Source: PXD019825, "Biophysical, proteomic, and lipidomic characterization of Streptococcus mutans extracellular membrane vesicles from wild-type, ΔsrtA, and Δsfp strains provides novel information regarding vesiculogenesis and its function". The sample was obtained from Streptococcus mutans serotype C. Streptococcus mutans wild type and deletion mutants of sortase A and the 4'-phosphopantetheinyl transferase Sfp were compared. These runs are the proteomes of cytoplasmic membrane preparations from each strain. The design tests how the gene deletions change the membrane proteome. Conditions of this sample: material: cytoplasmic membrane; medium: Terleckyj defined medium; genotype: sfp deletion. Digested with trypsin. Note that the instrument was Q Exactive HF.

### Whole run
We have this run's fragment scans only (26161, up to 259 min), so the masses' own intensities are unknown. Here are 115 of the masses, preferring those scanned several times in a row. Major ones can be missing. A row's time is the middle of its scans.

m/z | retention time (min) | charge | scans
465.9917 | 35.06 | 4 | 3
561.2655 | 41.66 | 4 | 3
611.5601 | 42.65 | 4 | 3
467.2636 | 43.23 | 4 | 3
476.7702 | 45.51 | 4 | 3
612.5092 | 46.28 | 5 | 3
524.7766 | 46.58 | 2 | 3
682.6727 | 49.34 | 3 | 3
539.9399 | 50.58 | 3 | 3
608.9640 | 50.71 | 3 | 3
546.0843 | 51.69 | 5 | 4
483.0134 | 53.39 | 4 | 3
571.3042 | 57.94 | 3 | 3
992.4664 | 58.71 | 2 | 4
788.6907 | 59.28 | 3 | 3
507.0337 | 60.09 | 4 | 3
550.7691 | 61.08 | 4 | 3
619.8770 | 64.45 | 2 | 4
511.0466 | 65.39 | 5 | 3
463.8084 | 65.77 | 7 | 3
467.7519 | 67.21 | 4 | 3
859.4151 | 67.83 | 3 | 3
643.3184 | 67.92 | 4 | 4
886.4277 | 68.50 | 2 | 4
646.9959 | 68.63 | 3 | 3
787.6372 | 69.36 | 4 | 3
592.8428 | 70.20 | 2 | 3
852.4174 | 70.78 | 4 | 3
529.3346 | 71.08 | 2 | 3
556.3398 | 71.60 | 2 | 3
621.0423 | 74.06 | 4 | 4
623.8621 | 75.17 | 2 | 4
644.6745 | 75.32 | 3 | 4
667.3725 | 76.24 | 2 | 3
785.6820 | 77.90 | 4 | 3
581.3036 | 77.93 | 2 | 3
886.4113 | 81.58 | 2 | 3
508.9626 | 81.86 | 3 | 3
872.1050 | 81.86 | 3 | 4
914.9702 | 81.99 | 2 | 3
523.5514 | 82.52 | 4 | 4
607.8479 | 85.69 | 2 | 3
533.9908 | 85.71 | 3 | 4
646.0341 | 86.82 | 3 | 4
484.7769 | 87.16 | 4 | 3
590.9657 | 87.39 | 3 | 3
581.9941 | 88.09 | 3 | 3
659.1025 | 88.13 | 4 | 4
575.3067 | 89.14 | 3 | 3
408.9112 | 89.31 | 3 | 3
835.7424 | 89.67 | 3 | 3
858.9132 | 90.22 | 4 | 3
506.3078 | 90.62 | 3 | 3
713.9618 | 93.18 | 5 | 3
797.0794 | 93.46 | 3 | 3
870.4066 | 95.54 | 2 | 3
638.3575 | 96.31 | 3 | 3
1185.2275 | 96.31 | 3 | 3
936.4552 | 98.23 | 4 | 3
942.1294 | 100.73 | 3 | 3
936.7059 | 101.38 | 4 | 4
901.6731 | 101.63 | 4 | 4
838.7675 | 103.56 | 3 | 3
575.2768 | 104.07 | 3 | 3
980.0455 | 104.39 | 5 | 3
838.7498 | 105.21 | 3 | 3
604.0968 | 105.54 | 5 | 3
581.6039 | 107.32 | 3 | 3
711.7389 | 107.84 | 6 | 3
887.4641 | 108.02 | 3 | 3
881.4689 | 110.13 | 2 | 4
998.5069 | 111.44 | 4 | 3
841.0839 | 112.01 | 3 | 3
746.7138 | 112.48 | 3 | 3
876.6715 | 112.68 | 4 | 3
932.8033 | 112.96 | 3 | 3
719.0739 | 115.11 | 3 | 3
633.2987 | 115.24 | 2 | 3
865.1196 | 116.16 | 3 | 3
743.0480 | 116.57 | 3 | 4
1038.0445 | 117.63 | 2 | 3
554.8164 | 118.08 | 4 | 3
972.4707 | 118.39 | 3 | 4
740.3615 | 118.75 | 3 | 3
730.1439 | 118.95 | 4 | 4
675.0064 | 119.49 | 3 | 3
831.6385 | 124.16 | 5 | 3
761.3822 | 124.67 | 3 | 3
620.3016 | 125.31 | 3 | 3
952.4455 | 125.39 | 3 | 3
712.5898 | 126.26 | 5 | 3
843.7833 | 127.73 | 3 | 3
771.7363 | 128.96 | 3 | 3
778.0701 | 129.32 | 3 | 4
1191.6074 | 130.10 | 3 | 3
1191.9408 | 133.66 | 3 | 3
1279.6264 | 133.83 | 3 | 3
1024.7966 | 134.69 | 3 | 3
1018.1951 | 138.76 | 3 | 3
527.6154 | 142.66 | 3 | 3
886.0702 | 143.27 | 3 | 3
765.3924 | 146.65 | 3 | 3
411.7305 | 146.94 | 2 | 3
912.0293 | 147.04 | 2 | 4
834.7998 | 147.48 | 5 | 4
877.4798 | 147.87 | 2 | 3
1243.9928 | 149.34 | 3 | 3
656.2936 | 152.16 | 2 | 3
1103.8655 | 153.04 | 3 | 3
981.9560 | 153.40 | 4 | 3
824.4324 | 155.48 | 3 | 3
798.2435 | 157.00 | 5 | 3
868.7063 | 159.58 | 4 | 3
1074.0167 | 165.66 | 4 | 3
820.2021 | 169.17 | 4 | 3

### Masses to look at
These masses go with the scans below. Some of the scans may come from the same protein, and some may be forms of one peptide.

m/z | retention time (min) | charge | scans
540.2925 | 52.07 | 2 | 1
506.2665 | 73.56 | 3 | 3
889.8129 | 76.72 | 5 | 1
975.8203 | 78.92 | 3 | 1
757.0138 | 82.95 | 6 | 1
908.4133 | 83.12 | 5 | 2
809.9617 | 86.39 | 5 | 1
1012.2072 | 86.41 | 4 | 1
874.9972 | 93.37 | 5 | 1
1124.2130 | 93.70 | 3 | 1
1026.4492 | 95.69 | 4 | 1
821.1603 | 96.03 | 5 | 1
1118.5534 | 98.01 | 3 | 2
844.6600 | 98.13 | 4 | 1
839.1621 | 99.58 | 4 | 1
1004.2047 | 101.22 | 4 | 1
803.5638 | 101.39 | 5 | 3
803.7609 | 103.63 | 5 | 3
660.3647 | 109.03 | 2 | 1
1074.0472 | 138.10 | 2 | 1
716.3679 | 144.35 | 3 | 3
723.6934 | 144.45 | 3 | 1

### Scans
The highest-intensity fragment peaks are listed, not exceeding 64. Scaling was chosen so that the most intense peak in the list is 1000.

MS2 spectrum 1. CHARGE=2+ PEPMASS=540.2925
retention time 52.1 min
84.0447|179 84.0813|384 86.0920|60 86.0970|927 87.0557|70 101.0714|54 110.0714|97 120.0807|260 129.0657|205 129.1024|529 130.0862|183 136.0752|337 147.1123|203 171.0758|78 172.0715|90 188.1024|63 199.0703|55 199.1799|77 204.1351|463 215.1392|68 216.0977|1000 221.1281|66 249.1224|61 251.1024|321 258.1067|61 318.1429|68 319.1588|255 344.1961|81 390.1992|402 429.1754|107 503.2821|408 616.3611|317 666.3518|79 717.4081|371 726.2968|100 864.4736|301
Ions assigned:
147.1123	y1
204.1351	y2
319.1588	y3
390.1992	y4
503.2821	y5
616.3611	y6
717.4081	y7
864.4736	y8
216.0977	b2
129.1024	y1-H2O
130.0862	y1-NH3
199.0703	b2-NH3
188.1024	a2
215.1392	internal TL
221.1281	internal FT-CO
249.1224	internal FT
84.0813	K-NH3 immonium
86.0970	L/I immonium
87.0557	N immonium
120.0807	F immonium
What it could be:
- TNFTLIADGK, probability 0.99
From: Glucosyltransferase-I (gtfB, P08987)

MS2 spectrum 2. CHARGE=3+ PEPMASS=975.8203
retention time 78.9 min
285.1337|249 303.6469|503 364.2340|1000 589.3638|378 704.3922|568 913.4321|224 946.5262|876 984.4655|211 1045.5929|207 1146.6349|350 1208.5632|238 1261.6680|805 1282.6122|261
Ions assigned:
589.3638	y5
704.3922	y6
946.5262	y8
1045.5929	y9
1146.6349	y10
1261.6680	y11
364.2340	b3
913.4321	b8
984.4655	b9
285.1337	internal HF
What it could be:
- ILHFDETGAYTDTSIDTVNKDIVTTR, probability 0.90
From: Glucosyltransferase-I (gtfB, P08987)

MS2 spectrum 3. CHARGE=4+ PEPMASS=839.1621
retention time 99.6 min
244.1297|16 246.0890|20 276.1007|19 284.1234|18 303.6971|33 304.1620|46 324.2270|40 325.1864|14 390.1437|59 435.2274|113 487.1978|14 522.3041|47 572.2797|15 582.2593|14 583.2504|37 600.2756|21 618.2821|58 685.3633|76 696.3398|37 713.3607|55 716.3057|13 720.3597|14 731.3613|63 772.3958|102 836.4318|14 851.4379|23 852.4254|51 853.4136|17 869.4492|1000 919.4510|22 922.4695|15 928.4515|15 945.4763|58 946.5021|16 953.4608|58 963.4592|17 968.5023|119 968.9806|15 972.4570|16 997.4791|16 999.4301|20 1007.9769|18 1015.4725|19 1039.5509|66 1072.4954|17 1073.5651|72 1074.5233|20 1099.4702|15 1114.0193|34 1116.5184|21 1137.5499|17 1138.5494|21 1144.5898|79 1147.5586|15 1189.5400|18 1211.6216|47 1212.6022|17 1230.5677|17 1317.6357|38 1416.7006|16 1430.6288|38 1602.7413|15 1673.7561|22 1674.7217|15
Ions assigned:
522.3041	y4
685.3633	y5
772.3958	y6
869.4492	y7
435.2274	y7 2+
968.5023	y8
1039.5509	y9
1211.6216	y11
276.1007	b3
390.1437	b4
487.1978	b5
600.2756	b6
713.3607	b7
928.4515	b9
1015.4725	b10
851.4379	y7-H2O
852.4254	y7-NH3
582.2593	b6-H2O
583.2504	b6-NH3
696.3398	b7-NH3
997.4791	b10-H2O
963.4592	b18-NH3 2+
1114.0193	b21-NH3 2+
572.2797	a6
244.1297	internal TAA
246.0890	internal MN
324.2270	internal PLI
325.1864	internal NPL
What it could be:
- SGMNPLITNSLVNRTDDNAETAAVPSYSFIR, probability 0.90
From: Glucosyltransferase-I (gtfB, P08987) (or a close relative)

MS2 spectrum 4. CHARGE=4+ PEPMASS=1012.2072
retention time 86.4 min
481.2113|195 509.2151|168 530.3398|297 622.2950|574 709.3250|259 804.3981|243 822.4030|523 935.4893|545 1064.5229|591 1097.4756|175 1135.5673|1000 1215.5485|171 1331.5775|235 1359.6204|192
Ions assigned:
530.3398	y4
509.2151	b5
622.2950	b6
709.3250	b7
822.4030	b8
935.4893	b9
1064.5229	b10
1135.5673	b11
804.3981	b8-H2O
481.2113	a5
What it could be:
- AANDHLSILEAWSDNDTPYLHDDGDNM[Oxidation]INM[Oxidation]DNKLR, probability 0.60
From: Glucosyltransferase-I (gtfB, P08987), if the peptide is right

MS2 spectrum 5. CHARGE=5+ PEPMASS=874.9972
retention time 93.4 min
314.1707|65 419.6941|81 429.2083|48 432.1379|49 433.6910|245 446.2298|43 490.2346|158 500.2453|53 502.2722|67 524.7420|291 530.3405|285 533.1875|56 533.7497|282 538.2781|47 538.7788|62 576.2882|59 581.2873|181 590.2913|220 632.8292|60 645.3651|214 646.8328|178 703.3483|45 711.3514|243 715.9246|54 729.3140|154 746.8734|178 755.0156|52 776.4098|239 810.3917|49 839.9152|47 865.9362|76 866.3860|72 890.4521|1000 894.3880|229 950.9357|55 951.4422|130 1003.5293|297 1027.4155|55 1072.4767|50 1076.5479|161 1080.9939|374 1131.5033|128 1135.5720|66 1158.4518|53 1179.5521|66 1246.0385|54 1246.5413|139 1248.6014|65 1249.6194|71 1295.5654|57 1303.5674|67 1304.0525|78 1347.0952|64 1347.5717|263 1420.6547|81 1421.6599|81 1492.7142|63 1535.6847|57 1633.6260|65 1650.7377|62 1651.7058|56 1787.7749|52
Ions assigned:
530.3405	y4
645.3651	y5
776.4098	y6
890.4521	y7
1003.5293	y8
502.2722	y8 2+
1248.6014	y10
1420.6547	y12
1535.6847	y13
1650.7377	y14
1787.7749	y15
894.3880	y15 2+
950.9357	y16 2+
1080.9939	y18 2+
1131.5033	y19 2+
1246.0385	y21 2+
1303.5674	y22 2+
1347.0952	y23 2+
429.2083	b4
500.2453	b5
729.3140	b7
866.3860	b8
433.6910	b8 2+
490.2346	b9 2+
533.7497	b10 2+
1179.5521	b11
590.2913	b11 2+
646.8328	b12 2+
711.3514	b13 2+
1492.7142	b14
746.8734	b14 2+
839.9152	b15 2+
1072.4767	y18-NH3 2+
524.7420	b10-H2O 2+
581.2873	b11-H2O 2+
314.1707	internal LEA
432.1379	internal SDND
1246.5413	y21 2+ isotope
1421.6599	y12 isotope
What it could be:
- NDKAANDHLSILEAWSDNDTPYLHDDGDNMINMDNKLR, probability 0.99
From: Glucosyltransferase-I (gtfB, P08987)

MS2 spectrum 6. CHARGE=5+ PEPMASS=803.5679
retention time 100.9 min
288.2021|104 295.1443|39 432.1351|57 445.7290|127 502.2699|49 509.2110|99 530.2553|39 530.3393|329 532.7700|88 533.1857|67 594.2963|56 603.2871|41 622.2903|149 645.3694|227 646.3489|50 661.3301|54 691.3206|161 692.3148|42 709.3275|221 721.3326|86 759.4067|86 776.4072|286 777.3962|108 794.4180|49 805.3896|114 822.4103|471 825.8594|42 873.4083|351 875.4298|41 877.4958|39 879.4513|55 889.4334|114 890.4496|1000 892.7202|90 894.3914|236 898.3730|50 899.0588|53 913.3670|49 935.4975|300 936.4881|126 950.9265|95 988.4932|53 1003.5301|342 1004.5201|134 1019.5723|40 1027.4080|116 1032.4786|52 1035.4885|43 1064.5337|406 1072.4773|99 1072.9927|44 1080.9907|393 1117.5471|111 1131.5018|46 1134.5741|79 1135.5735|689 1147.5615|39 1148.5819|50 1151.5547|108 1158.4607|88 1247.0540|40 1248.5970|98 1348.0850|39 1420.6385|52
Relative to scan 5, this peptide measures about 357.15 Da lighter. The peaks in common include scan 5's y7, y8, y8 2+, y10, y15 2+, y16 2+, y18 2+ and y19 2+. Moved by the same mass, divided by the ion's charge: that scan's b11 to 822.4103 (b8 here), b13 2+ to 532.7700 (b10 2+ here), b14 to 1135.5735 (b11 here), b15 2+ to 661.3301 (b12 2+ here).
Ions assigned:
288.2021	y2
530.3393	y4
645.3694	y5
776.4072	y6
890.4496	y7
445.7290	y7 2+
1003.5301	y8
502.2699	y8 2+
1134.5741	y9
1248.5970	y10
825.8594	y14 2+
894.3914	y15 2+
950.9265	y16 2+
1032.4786	y17 2+
1080.9907	y18 2+
1131.5018	y19 2+
509.2110	b5
622.2903	b6
709.3275	b7
822.4103	b8
935.4975	b9
1064.5337	b10
532.7700	b10 2+
1135.5735	b11
661.3301	b12 2+
1072.4773	y18-NH3 2+
691.3206	b7-H2O
805.3896	b8-NH3
1117.5471	b11-H2O
594.2963	a6
794.4180	a8
432.1351	internal SDND
What it could be:
- AANDHLSILEAWSDNDTPYLHDDGDNMINMDNKLR, probability 0.99
From: Glucosyltransferase-I (gtfB, P08987)

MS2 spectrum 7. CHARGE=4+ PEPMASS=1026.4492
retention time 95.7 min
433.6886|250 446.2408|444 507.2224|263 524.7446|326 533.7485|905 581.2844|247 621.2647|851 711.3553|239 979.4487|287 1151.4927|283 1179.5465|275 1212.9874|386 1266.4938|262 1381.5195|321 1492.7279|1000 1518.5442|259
Ions assigned:
507.2224	y4
621.2647	y5
1151.4927	y10
1266.4938	y11
1381.5195	y12
1212.9874	y21 2+
433.6886	b8 2+
979.4487	b9
533.7485	b10 2+
711.3553	b13 2+
1492.7279	b14
524.7446	b10-H2O 2+
581.2844	b11-H2O 2+
What it could be:
- NDKAANDHLSILEAWSDN[Deamidated]DTPYLHDDGDNMINMDNK, probability 0.45
- NDKAANDHLSILEAWSDNDTPYLHDDGDNMINMDNK picked at isotope +1, probability 0.45
From: Glucosyltransferase-I (gtfB, P08987)

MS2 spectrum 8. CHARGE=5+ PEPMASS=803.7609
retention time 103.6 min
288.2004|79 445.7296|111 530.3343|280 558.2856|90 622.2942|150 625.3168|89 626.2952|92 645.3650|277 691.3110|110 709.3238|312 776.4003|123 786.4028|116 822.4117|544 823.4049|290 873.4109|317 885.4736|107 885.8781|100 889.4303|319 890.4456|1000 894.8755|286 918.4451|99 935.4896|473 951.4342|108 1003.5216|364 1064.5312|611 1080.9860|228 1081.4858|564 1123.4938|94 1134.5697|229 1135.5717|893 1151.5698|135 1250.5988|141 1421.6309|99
Compared with scan 6, the neutral mass is about 0.96 Da heavier. The peaks in common include that scan's y2, y4, y5, y6, y7, y7 2+, y8 and y9. Moved by the same mass, divided by the ion's charge: that scan's y15 2+ to 894.8755, y18 2+ to 1081.4858.
Ions assigned:
288.2004	y2
530.3343	y4
645.3650	y5
776.4003	y6
890.4456	y7
445.7296	y7 2+
1003.5216	y8
1134.5697	y9
625.3168	y10 2+
1421.6309	y12
894.8755	y15 2+
951.4342	y16 2+
1081.4858	y18 2+
622.2942	b6
709.3238	b7
822.4117	b8
935.4896	b9
1064.5312	b10
1135.5717	b11
873.4109	y7-NH3
885.8781	y15-H2O 2+
1123.4938	y19-NH3 2+
691.3110	b7-H2O
918.4451	b9-NH3
What it could be:
- AANDHLSILEAWSDNDTPYLHDDGDN[Deamidated]MINMDNKLR, probability 0.90
From: Glucosyltransferase-I (gtfB, P08987)

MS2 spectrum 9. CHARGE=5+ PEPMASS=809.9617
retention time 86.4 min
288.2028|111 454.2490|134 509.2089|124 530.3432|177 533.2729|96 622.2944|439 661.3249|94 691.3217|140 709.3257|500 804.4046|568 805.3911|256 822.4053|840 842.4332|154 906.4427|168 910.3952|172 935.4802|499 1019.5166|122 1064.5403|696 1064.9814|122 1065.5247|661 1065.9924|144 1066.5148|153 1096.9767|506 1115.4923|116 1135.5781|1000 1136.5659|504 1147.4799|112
Relative to scan 6, this peptide measures about 31.97 Da heavier. Shared peaks include that scan's b7, b8, b9, b10, b11, b12 2+, y2 and y4. Moved by the same mass, divided by the ion's charge: that scan's y15 2+ to 910.3952, y18 2+ to 1096.9767.
Ions assigned:
288.2028	y2
530.3432	y4
906.4427	y7
1019.5166	y8
910.3952	y15 2+
1096.9767	y18 2+
509.2089	b5
622.2944	b6
709.3257	b7
822.4053	b8
935.4802	b9
1064.5403	b10
1135.5781	b11
661.3249	b12 2+
1064.9814	y18-CH4SO 2+
691.3217	b7-H2O
804.4046	b8-H2O
805.3911	b8-NH3
What it could be:
- AANDHLSILEAWSDNDTPYLHDDGDNM[Oxidation]INM[Oxidation]DNKLR, probability 0.90
From: Glucosyltransferase-I (gtfB, P08987)

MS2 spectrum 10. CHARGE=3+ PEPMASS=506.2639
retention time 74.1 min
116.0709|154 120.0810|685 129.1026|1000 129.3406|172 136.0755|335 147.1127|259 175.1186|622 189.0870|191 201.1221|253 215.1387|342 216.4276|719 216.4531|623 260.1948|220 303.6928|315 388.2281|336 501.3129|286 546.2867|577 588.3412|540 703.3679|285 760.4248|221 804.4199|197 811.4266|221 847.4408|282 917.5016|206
Ions assigned:
175.1186	y1
388.2281	y3
501.3129	y4
588.3412	y5
703.3679	y6
804.4199	y7
917.5016	y8
What it could be:
- SGMNPLITN[Deamidated]SLVNR, probability 0.99
From: Glucosyltransferase-I (gtfB, P08987) (or a close relative)

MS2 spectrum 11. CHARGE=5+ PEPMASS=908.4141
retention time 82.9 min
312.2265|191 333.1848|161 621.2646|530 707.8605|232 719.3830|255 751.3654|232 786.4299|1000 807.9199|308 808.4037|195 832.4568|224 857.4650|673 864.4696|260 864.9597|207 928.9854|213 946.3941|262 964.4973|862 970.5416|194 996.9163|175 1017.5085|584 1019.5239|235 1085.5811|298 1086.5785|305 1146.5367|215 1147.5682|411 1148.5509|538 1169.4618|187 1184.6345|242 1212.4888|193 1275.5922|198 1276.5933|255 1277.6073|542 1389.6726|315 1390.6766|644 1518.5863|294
Ions assigned:
621.2646	y5
1518.5863	y13
946.3941	y16 2+
996.9163	y17 2+
1212.4888	y21 2+
864.4696	b8
707.8605	b13 2+
751.3654	b14 2+
807.9199	b15 2+
928.9854	b17 2+
964.4973	b18 2+
1148.5509	b31 3+
1147.5682	b11-NH3
What it could be:
- GIHKNDKAANDHLSILEAWSDNDTPYLHDDGDNMINMDNK picked at isotope +1, probability 0.85
- GIHKNDKAANDHLSILEAWSDN[Deamidated]DTPYLHDDGDNMINMDNK, probability 0.05
From: Glucosyltransferase-I (gtfB, P08987)

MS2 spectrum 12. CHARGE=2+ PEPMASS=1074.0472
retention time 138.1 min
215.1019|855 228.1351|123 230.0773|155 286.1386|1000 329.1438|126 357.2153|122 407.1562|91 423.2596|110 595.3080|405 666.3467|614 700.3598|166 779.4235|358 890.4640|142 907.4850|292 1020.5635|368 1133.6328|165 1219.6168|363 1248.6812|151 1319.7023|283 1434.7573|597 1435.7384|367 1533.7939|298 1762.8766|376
Ions assigned:
423.2596	y3
595.3080	y5
666.3467	y6
779.4235	y7
907.4850	y8
1020.5635	y9
1248.6812	y11
1319.7023	y12
1434.7573	y13
1533.7939	y14
1762.8766	y16
215.1019	b2
286.1386	b3
890.4640	y8-NH3
230.0773	internal DN
329.1438	internal VDN
407.1562	internal AGDY
What it could be:
- VDAVDNVDADLLQIAGDYLK, probability 0.99
From: Glucosyltransferase-I (gtfB, P08987) (or a close relative)

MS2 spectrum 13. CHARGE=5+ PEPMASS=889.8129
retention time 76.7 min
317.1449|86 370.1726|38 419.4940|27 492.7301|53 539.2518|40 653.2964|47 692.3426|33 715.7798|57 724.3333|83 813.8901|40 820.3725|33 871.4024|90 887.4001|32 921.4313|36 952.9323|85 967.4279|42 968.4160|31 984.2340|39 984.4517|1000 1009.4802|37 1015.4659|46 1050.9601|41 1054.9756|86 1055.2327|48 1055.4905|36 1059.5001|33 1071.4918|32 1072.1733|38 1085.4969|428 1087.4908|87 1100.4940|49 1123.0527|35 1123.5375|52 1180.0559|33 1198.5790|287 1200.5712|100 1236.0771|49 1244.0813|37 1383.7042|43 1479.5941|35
Ions assigned:
539.2518	y4
653.2964	y5
724.3333	y6
887.4001	y7
984.4517	y8
492.7301	y8 2+
1085.4969	y9
1198.5790	y10
1383.7042	y12
692.3426	y12 2+
813.8901	y14 2+
871.4024	y15 2+
952.9323	y16 2+
1009.4802	y17 2+
1123.0527	y20 2+
1180.0559	y21 2+
1244.0813	y22 2+
317.1449	b3
967.4279	y8-NH3
370.1726	b4-H2O
What it could be:
- TQSAWNSDSEKPFDDHLQNGAVLYDNEGKLTPYANSNYR, probability 0.90
From: Glucosyltransferase-I (gtfB, P08987)

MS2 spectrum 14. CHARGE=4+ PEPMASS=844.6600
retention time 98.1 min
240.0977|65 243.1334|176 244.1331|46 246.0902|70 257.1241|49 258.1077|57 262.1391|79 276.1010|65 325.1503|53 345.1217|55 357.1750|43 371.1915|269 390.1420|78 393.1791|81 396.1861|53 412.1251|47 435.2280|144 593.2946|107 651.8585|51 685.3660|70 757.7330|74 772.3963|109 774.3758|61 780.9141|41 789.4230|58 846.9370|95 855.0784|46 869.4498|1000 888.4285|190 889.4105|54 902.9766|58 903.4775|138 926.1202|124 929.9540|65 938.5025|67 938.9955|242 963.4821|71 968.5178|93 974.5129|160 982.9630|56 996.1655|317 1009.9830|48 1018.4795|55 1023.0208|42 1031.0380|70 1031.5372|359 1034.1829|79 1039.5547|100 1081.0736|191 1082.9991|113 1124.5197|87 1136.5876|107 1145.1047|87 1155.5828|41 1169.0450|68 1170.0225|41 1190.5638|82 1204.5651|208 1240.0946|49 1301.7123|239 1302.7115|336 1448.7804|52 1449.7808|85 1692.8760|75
Ions assigned:
685.3660	y5
772.3963	y6
869.4498	y7
435.2280	y7 2+
968.5178	y8
1039.5547	y9
889.4105	y16 2+
1124.5197	y20 2+
888.4285	y24 3+
926.1202	y25 3+
996.1655	y27 3+
1034.1829	y28 3+
276.1010	b3
390.1420	b4
982.9630	b18 2+
1018.4795	b19 2+
1082.9991	b20 2+
1169.0450	b22 2+
1204.5651	b23 2+
246.0902	internal MN
What it could be:
- SGMNPLITNSLVNRTDDNAETAAVPSYSFIR + a sodium ion in place of a proton (+21.982 Da) (site open), probability 0.40
From: Glucosyltransferase-I (gtfB, P08987) (or a close relative), if the peptide is right

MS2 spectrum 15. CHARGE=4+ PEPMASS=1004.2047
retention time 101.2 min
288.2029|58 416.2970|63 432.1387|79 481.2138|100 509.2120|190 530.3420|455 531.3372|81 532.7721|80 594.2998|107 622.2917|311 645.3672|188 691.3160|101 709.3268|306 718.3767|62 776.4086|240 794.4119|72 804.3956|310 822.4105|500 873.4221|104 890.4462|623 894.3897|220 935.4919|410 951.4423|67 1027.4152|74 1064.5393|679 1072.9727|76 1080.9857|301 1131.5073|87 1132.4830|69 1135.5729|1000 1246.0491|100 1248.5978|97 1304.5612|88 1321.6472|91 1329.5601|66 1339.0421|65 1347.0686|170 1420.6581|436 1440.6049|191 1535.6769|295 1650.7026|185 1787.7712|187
The same neutral mass as scan 6, at another charge and at about the same time. The peaks in common include that scan's y4, y5, y6, y7, y10, y15 2+, y18 2+ and y19 2+.
Ions assigned:
288.2029	y2
416.2970	y3
530.3420	y4
645.3672	y5
776.4086	y6
890.4462	y7
1248.5978	y10
1420.6581	y12
1535.6769	y13
1650.7026	y14
1787.7712	y15
894.3897	y15 2+
1080.9857	y18 2+
1131.5073	y19 2+
1246.0491	y21 2+
1347.0686	y23 2+
509.2120	b5
622.2917	b6
709.3268	b7
822.4105	b8
935.4919	b9
1064.5393	b10
532.7721	b10 2+
1135.5729	b11
1321.6472	b12
1440.6049	b26 2+
873.4221	y7-NH3
691.3160	b7-H2O
804.3956	b8-H2O
481.2138	a5
594.2998	a6
794.4119	a8
What it could be:
- AANDHLSILEAWSDNDTPYLHDDGDNMINMDNKLR, probability 0.99
From: Glucosyltransferase-I (gtfB, P08987)

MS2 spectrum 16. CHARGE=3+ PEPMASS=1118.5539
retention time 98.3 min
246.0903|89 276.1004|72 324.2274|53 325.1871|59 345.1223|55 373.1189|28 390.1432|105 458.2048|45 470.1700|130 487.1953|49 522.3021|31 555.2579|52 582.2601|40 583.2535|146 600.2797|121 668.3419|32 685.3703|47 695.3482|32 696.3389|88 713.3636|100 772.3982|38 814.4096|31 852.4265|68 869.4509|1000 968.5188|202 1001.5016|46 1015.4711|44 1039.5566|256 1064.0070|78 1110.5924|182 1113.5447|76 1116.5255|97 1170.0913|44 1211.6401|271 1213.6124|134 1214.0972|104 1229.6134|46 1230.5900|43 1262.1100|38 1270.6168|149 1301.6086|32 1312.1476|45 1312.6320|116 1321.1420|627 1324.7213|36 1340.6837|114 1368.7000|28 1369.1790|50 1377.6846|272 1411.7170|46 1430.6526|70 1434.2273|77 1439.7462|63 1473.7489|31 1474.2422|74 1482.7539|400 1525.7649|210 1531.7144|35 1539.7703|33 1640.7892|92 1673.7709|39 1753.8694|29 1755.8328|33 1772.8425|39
Same neutral mass as scan 3, in a different charge state. Shared peaks include that scan's b7, y4, y5, y6, y7, y8, y9 and y11.
Ions assigned:
522.3021	y4
685.3703	y5
772.3982	y6
869.4509	y7
968.5188	y8
1039.5566	y9
1110.5924	y10
1211.6401	y11
1340.6837	y12
1411.7170	y13
1525.7649	y14
1640.7892	y15
1064.0070	y19 2+
1113.5447	y20 2+
1170.0913	y21 2+
1270.6168	y23 2+
1321.1420	y24 2+
1377.6846	y25 2+
1434.2273	y26 2+
1482.7539	y27 2+
1539.7703	y28 2+
276.1004	b3
390.1432	b4
487.1953	b5
600.2797	b6
713.3636	b7
814.4096	b8
668.3419	y5-NH3
852.4265	y7-NH3
1262.1100	y23-NH3 2+
1312.1476	y24-H2O 2+
1312.6320	y24-NH3 2+
1369.1790	y25-NH3 2+
1473.7489	y27-H2O 2+
1474.2422	y27-NH3 2+
373.1189	b4-NH3
470.1700	b5-NH3
583.2535	b6-NH3
695.3482	b7-H2O
696.3389	b7-NH3
246.0903	internal MN
324.2274	internal PLI
325.1871	internal NPL
What it could be:
- SGMNPLITNSLVNRTDDNAETAAVPSYSFIR, probability 0.99
From: Glucosyltransferase-I (gtfB, P08987) (or a close relative)

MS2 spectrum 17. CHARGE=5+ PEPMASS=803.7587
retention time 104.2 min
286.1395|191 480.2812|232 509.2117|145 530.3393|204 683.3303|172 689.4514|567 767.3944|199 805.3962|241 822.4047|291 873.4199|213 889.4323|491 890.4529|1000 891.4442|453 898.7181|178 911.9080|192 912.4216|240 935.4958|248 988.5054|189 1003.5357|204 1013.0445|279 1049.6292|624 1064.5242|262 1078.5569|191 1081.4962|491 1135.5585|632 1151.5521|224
Ions assigned:
530.3393	y4
890.4529	y7
1003.5357	y8
1081.4962	y18 2+
898.7181	y23 3+
509.2117	b5
822.4047	b8
935.4958	b9
1064.5242	b10
1135.5585	b11
873.4199	y7-NH3
805.3962	b8-NH3
What it could be:
- AANDHLSILEAWSDNDTPYLHDDGDN[Deamidated]MINMDNKLR, probability 0.35
From: Glucosyltransferase-I (gtfB, P08987), if the peptide is right

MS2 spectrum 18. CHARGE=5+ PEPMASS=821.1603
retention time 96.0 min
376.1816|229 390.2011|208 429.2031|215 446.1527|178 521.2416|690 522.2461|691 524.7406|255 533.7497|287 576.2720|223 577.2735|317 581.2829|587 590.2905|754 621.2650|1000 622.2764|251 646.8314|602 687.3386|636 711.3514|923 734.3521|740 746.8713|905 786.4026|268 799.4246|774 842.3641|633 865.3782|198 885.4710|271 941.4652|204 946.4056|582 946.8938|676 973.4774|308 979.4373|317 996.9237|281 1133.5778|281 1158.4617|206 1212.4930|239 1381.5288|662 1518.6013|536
Relative to scan 5, the neutral mass is about 269.18 Da lighter. The peaks in common include scan 5's b4, b10 2+, b11 2+, b12 2+, b13 2+ and b14 2+. Moved by the same mass: that scan's y5 to 376.1816 (y3 here), y7 to 621.2650 (y5 here), y8 to 734.3521 (y6 here), y10 to 979.4373 (y8 here), y14 to 1381.5288 (y12 here).
Ions assigned:
376.1816	y3
621.2650	y5
734.3521	y6
865.3782	y7
979.4373	y8
1381.5288	y12
1518.6013	y13
946.4056	y16 2+
996.9237	y17 2+
1212.4930	y21 2+
429.2031	b4
533.7497	b10 2+
590.2905	b11 2+
646.8314	b12 2+
711.3514	b13 2+
746.8713	b14 2+
524.7406	b10-H2O 2+
581.2829	b11-H2O 2+
446.1527	internal DNDT
What it could be:
- NDKAANDHLSILEAWSDNDTPYLHDDGDNMINMDNK, probability 0.90
From: Glucosyltransferase-I (gtfB, P08987)

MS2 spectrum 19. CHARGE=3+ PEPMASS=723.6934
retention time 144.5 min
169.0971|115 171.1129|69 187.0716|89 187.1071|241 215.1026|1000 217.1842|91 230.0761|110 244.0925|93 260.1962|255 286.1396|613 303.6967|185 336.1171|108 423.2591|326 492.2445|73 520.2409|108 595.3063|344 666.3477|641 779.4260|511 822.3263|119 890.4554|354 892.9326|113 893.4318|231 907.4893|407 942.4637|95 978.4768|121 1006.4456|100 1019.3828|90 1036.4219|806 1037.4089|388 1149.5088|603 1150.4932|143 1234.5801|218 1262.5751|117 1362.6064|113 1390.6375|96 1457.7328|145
Compared with scan 12, this peptide measures about 21.98 Da heavier. The peaks in common include scan 12's b2, b3, y3, y5, y6, y7 and y8.
Ions assigned:
260.1962	y2
423.2591	y3
595.3063	y5
666.3477	y6
779.4260	y7
907.4893	y8
892.9326	y16 2+
942.4637	y17 2+
215.1026	b2
286.1396	b3
1036.4219	b10
1149.5088	b11
1262.5751	b12
1390.6375	b13
890.4554	y8-NH3
1019.3828	b10-NH3
187.1071	a2
171.1129	internal AV
187.0716	internal DA
244.0925	internal AGD
336.1171	internal GDY
893.4318	y16 2+ isotope
What it could be:
- VDAVDNVDADLLQIAGDYLK with a sodium ion in place of a proton (+21.982 Da) (unlocalised), probability 0.90
From: Glucosyltransferase-I (gtfB, P08987) (or a close relative)

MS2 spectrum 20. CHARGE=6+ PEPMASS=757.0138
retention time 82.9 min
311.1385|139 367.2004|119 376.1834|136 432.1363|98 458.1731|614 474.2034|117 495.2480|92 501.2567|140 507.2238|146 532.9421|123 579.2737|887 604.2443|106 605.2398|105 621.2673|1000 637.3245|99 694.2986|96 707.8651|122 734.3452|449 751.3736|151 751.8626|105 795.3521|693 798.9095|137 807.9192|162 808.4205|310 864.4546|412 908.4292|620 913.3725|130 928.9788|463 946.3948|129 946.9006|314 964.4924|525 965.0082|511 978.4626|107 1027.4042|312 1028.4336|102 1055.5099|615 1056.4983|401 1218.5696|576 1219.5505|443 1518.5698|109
Against scan 18, this peptide measures about 435.27 Da heavier. The peaks in common include scan 18's y3, y5, y6, y13 and y16 2+. Moved by the same mass, divided by the ion's charge: that scan's b10 2+ to 751.3736 (b14 2+ here), b11 2+ to 807.9192 (b15 2+ here), b13 2+ to 928.9788 (b17 2+ here), b14 2+ to 964.4924 (b18 2+ here).
Ions assigned:
376.1834	y3
507.2238	y4
621.2673	y5
311.1385	y5 2+
734.3452	y6
1518.5698	y13
946.3948	y16 2+
864.4546	b8
707.8651	b13 2+
751.3736	b14 2+
501.2567	b14 3+
807.9192	b15 2+
928.9788	b17 2+
964.4924	b18 2+
604.2443	y5-NH3
798.9095	b15-H2O 2+
432.1363	internal SDND
474.2034	internal DNMI
808.4205	b15 2+ isotope
What it could be:
- GIHKNDKAANDHLSILEAWSDNDTPYLHDDGDNMINMDNK, probability 0.90
From: Glucosyltransferase-I (gtfB, P08987)
Apparently also in the isolation window: MYYFITDPDGYK (2+), giving b3 458.1731, y5 579.2737, b4 605.2398, y6 694.2986, y7 795.3521, y8 908.4292, y10 1218.5696

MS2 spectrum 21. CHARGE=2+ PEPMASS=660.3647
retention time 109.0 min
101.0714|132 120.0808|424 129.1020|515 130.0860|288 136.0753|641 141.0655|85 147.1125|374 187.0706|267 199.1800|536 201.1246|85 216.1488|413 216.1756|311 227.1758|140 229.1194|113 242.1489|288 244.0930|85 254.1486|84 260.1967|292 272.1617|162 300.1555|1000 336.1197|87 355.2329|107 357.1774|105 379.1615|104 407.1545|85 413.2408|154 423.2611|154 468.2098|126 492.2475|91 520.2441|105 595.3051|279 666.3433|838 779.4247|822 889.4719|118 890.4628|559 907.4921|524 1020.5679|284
Compared with scan 12, this peptide measures about 827.36 Da lighter. Shared peaks include scan 12's y3, y5, y6, y7, y8 and y9.
Ions assigned:
147.1125	y1
260.1967	y2
423.2611	y3
595.3051	y5
666.3433	y6
779.4247	y7
907.4921	y8
1020.5679	y9
187.0706	b2
300.1555	b3
413.2408	b4
129.1020	y1-H2O
130.0860	y1-NH3
889.4719	y8-H2O
890.4628	y8-NH3
272.1617	a3
199.1800	internal LL-CO
201.1246	internal DL-CO
227.1758	internal LL
229.1194	internal DL
242.1489	internal LQ
244.0930	internal AGD
336.1197	internal GDY
355.2329	internal LLQ
357.1774	internal IAGD
407.1545	internal AGDY
101.0714	Q immonium
136.0753	Y immonium
What it could be:
- ADLLQIAGDYLK, probability 0.99
From: Glucosyltransferase-I (gtfB, P08987) (or a close relative)

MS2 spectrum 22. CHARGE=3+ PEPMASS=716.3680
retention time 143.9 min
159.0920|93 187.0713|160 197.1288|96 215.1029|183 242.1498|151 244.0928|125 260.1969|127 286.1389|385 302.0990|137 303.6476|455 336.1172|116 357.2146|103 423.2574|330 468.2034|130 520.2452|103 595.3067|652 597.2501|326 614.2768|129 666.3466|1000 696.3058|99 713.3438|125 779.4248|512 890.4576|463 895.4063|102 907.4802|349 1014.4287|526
The same neutral mass as scan 12, at another charge, but 6 min later. Recurring here: scan 12's b2, b3, y3, y5, y6, y7 and y8.
Ions assigned:
260.1969	y2
423.2574	y3
595.3067	y5
666.3466	y6
779.4248	y7
907.4802	y8
215.1029	b2
286.1389	b3
614.2768	b6
713.3438	b7
1014.4287	b10
890.4576	y8-NH3
597.2501	b6-NH3
187.0713	internal DA
242.1498	internal LQ
244.0928	internal AGD
302.0990	internal DAD
336.1172	internal GDY
What it could be:
- VDAVDNVDADLLQIAGDYLK, probability 0.99
From: Glucosyltransferase-I (gtfB, P08987) (or a close relative)

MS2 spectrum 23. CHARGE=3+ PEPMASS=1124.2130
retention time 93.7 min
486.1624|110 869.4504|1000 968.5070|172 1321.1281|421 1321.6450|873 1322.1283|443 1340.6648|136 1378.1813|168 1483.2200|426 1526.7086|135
Ions assigned:
869.4504	y7
968.5070	y8
1340.6648	y12
1321.6450	y24 2+
1378.1813	y25 2+
1483.2200	y27 2+
486.1624	b5-NH3
What it could be:
- SGM[Oxidation]NPLITNSLVN[Deamidated]RTDDNAETAAVPSYSFIR, probability 0.20
- SGM[Oxidation]NPLITN[Deamidated]SLVNRTDDNAETAAVPSYSFIR, probability 0.20
- SGM[Oxidation]NPLITNSLVNRTDDN[Deamidated]AETAAVPSYSFIR, probability 0.15
From: Glucosyltransferase-I (gtfB, P08987) (or a close relative), if the peptide is right

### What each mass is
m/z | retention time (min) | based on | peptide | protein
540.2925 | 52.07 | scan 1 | TNFTLIADGK | gtfB
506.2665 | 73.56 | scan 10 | SGMNPLITN[Deamidated]SLVNR | gtfB (or a close relative)
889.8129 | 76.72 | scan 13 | TQSAWNSDSEKPFDDHLQNGAVLYDNEGKLTPYANSNYR | gtfB
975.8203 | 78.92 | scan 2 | ILHFDETGAYTDTSIDTVNKDIVTTR | gtfB
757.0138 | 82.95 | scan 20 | GIHKNDKAANDHLSILEAWSDNDTPYLHDDGDNMINMDNK | gtfB
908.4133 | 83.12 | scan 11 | GIHKNDKAANDHLSILEAWSDNDTPYLHDDGDNMINMDNK picked at isotope +1 | gtfB
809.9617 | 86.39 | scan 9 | AANDHLSILEAWSDNDTPYLHDDGDNM[Oxidation]INM[Oxidation]DNKLR | gtfB
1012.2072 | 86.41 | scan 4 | AANDHLSILEAWSDNDTPYLHDDGDNM[Oxidation]INM[Oxidation]DNKLR (uncertain) | gtfB, if the peptide is right
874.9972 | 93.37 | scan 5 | NDKAANDHLSILEAWSDNDTPYLHDDGDNMINMDNKLR | gtfB
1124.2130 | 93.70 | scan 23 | SGM[Oxidation]NPLITNSLVN[Deamidated]RTDDNAETAAVPSYSFIR (only a guess) | gtfB (or a close relative), if the peptide is right
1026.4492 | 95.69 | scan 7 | NDKAANDHLSILEAWSDN[Deamidated]DTPYLHDDGDNMINMDNK (uncertain) | gtfB
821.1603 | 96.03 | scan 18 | NDKAANDHLSILEAWSDNDTPYLHDDGDNMINMDNK | gtfB
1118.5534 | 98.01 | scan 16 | SGMNPLITNSLVNRTDDNAETAAVPSYSFIR | gtfB (or a close relative)
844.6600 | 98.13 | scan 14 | SGMNPLITNSLVNRTDDNAETAAVPSYSFIR with a sodium ion in place of a proton (+21.982 Da) (unlocalised) (only a guess) | gtfB (or a close relative), if the peptide is right
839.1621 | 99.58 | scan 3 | SGMNPLITNSLVNRTDDNAETAAVPSYSFIR | gtfB (or a close relative)
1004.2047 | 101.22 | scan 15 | AANDHLSILEAWSDNDTPYLHDDGDNMINMDNKLR | gtfB
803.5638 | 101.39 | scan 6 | AANDHLSILEAWSDNDTPYLHDDGDNMINMDNKLR | gtfB
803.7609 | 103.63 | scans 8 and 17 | AANDHLSILEAWSDNDTPYLHDDGDN[Deamidated]MINMDNKLR | gtfB
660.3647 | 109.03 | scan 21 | ADLLQIAGDYLK | gtfB (or a close relative)
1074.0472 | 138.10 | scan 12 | VDAVDNVDADLLQIAGDYLK | gtfB (or a close relative)
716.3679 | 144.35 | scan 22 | VDAVDNVDADLLQIAGDYLK | gtfB (or a close relative)
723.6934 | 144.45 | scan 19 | VDAVDNVDADLLQIAGDYLK with a sodium ion in place of a proton (+21.982 Da) (unlocalised) | gtfB (or a close relative)

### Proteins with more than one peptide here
- Scans 1, 2, 3, 5, 6, 7, 8, 9, 10, 11, 12, 13, 15, 16, 18, 19, 20, 21 and 22: 11 peptides of Glucosyltransferase-I (gtfB, P08987). These scans cover residues 180-215, 340-378, 450-469, 473-514 and 529-559 of its 1476 residues. 4 of the peptides could also come from a close relative. Scans 4, 14, 17 and 23 may belong here too.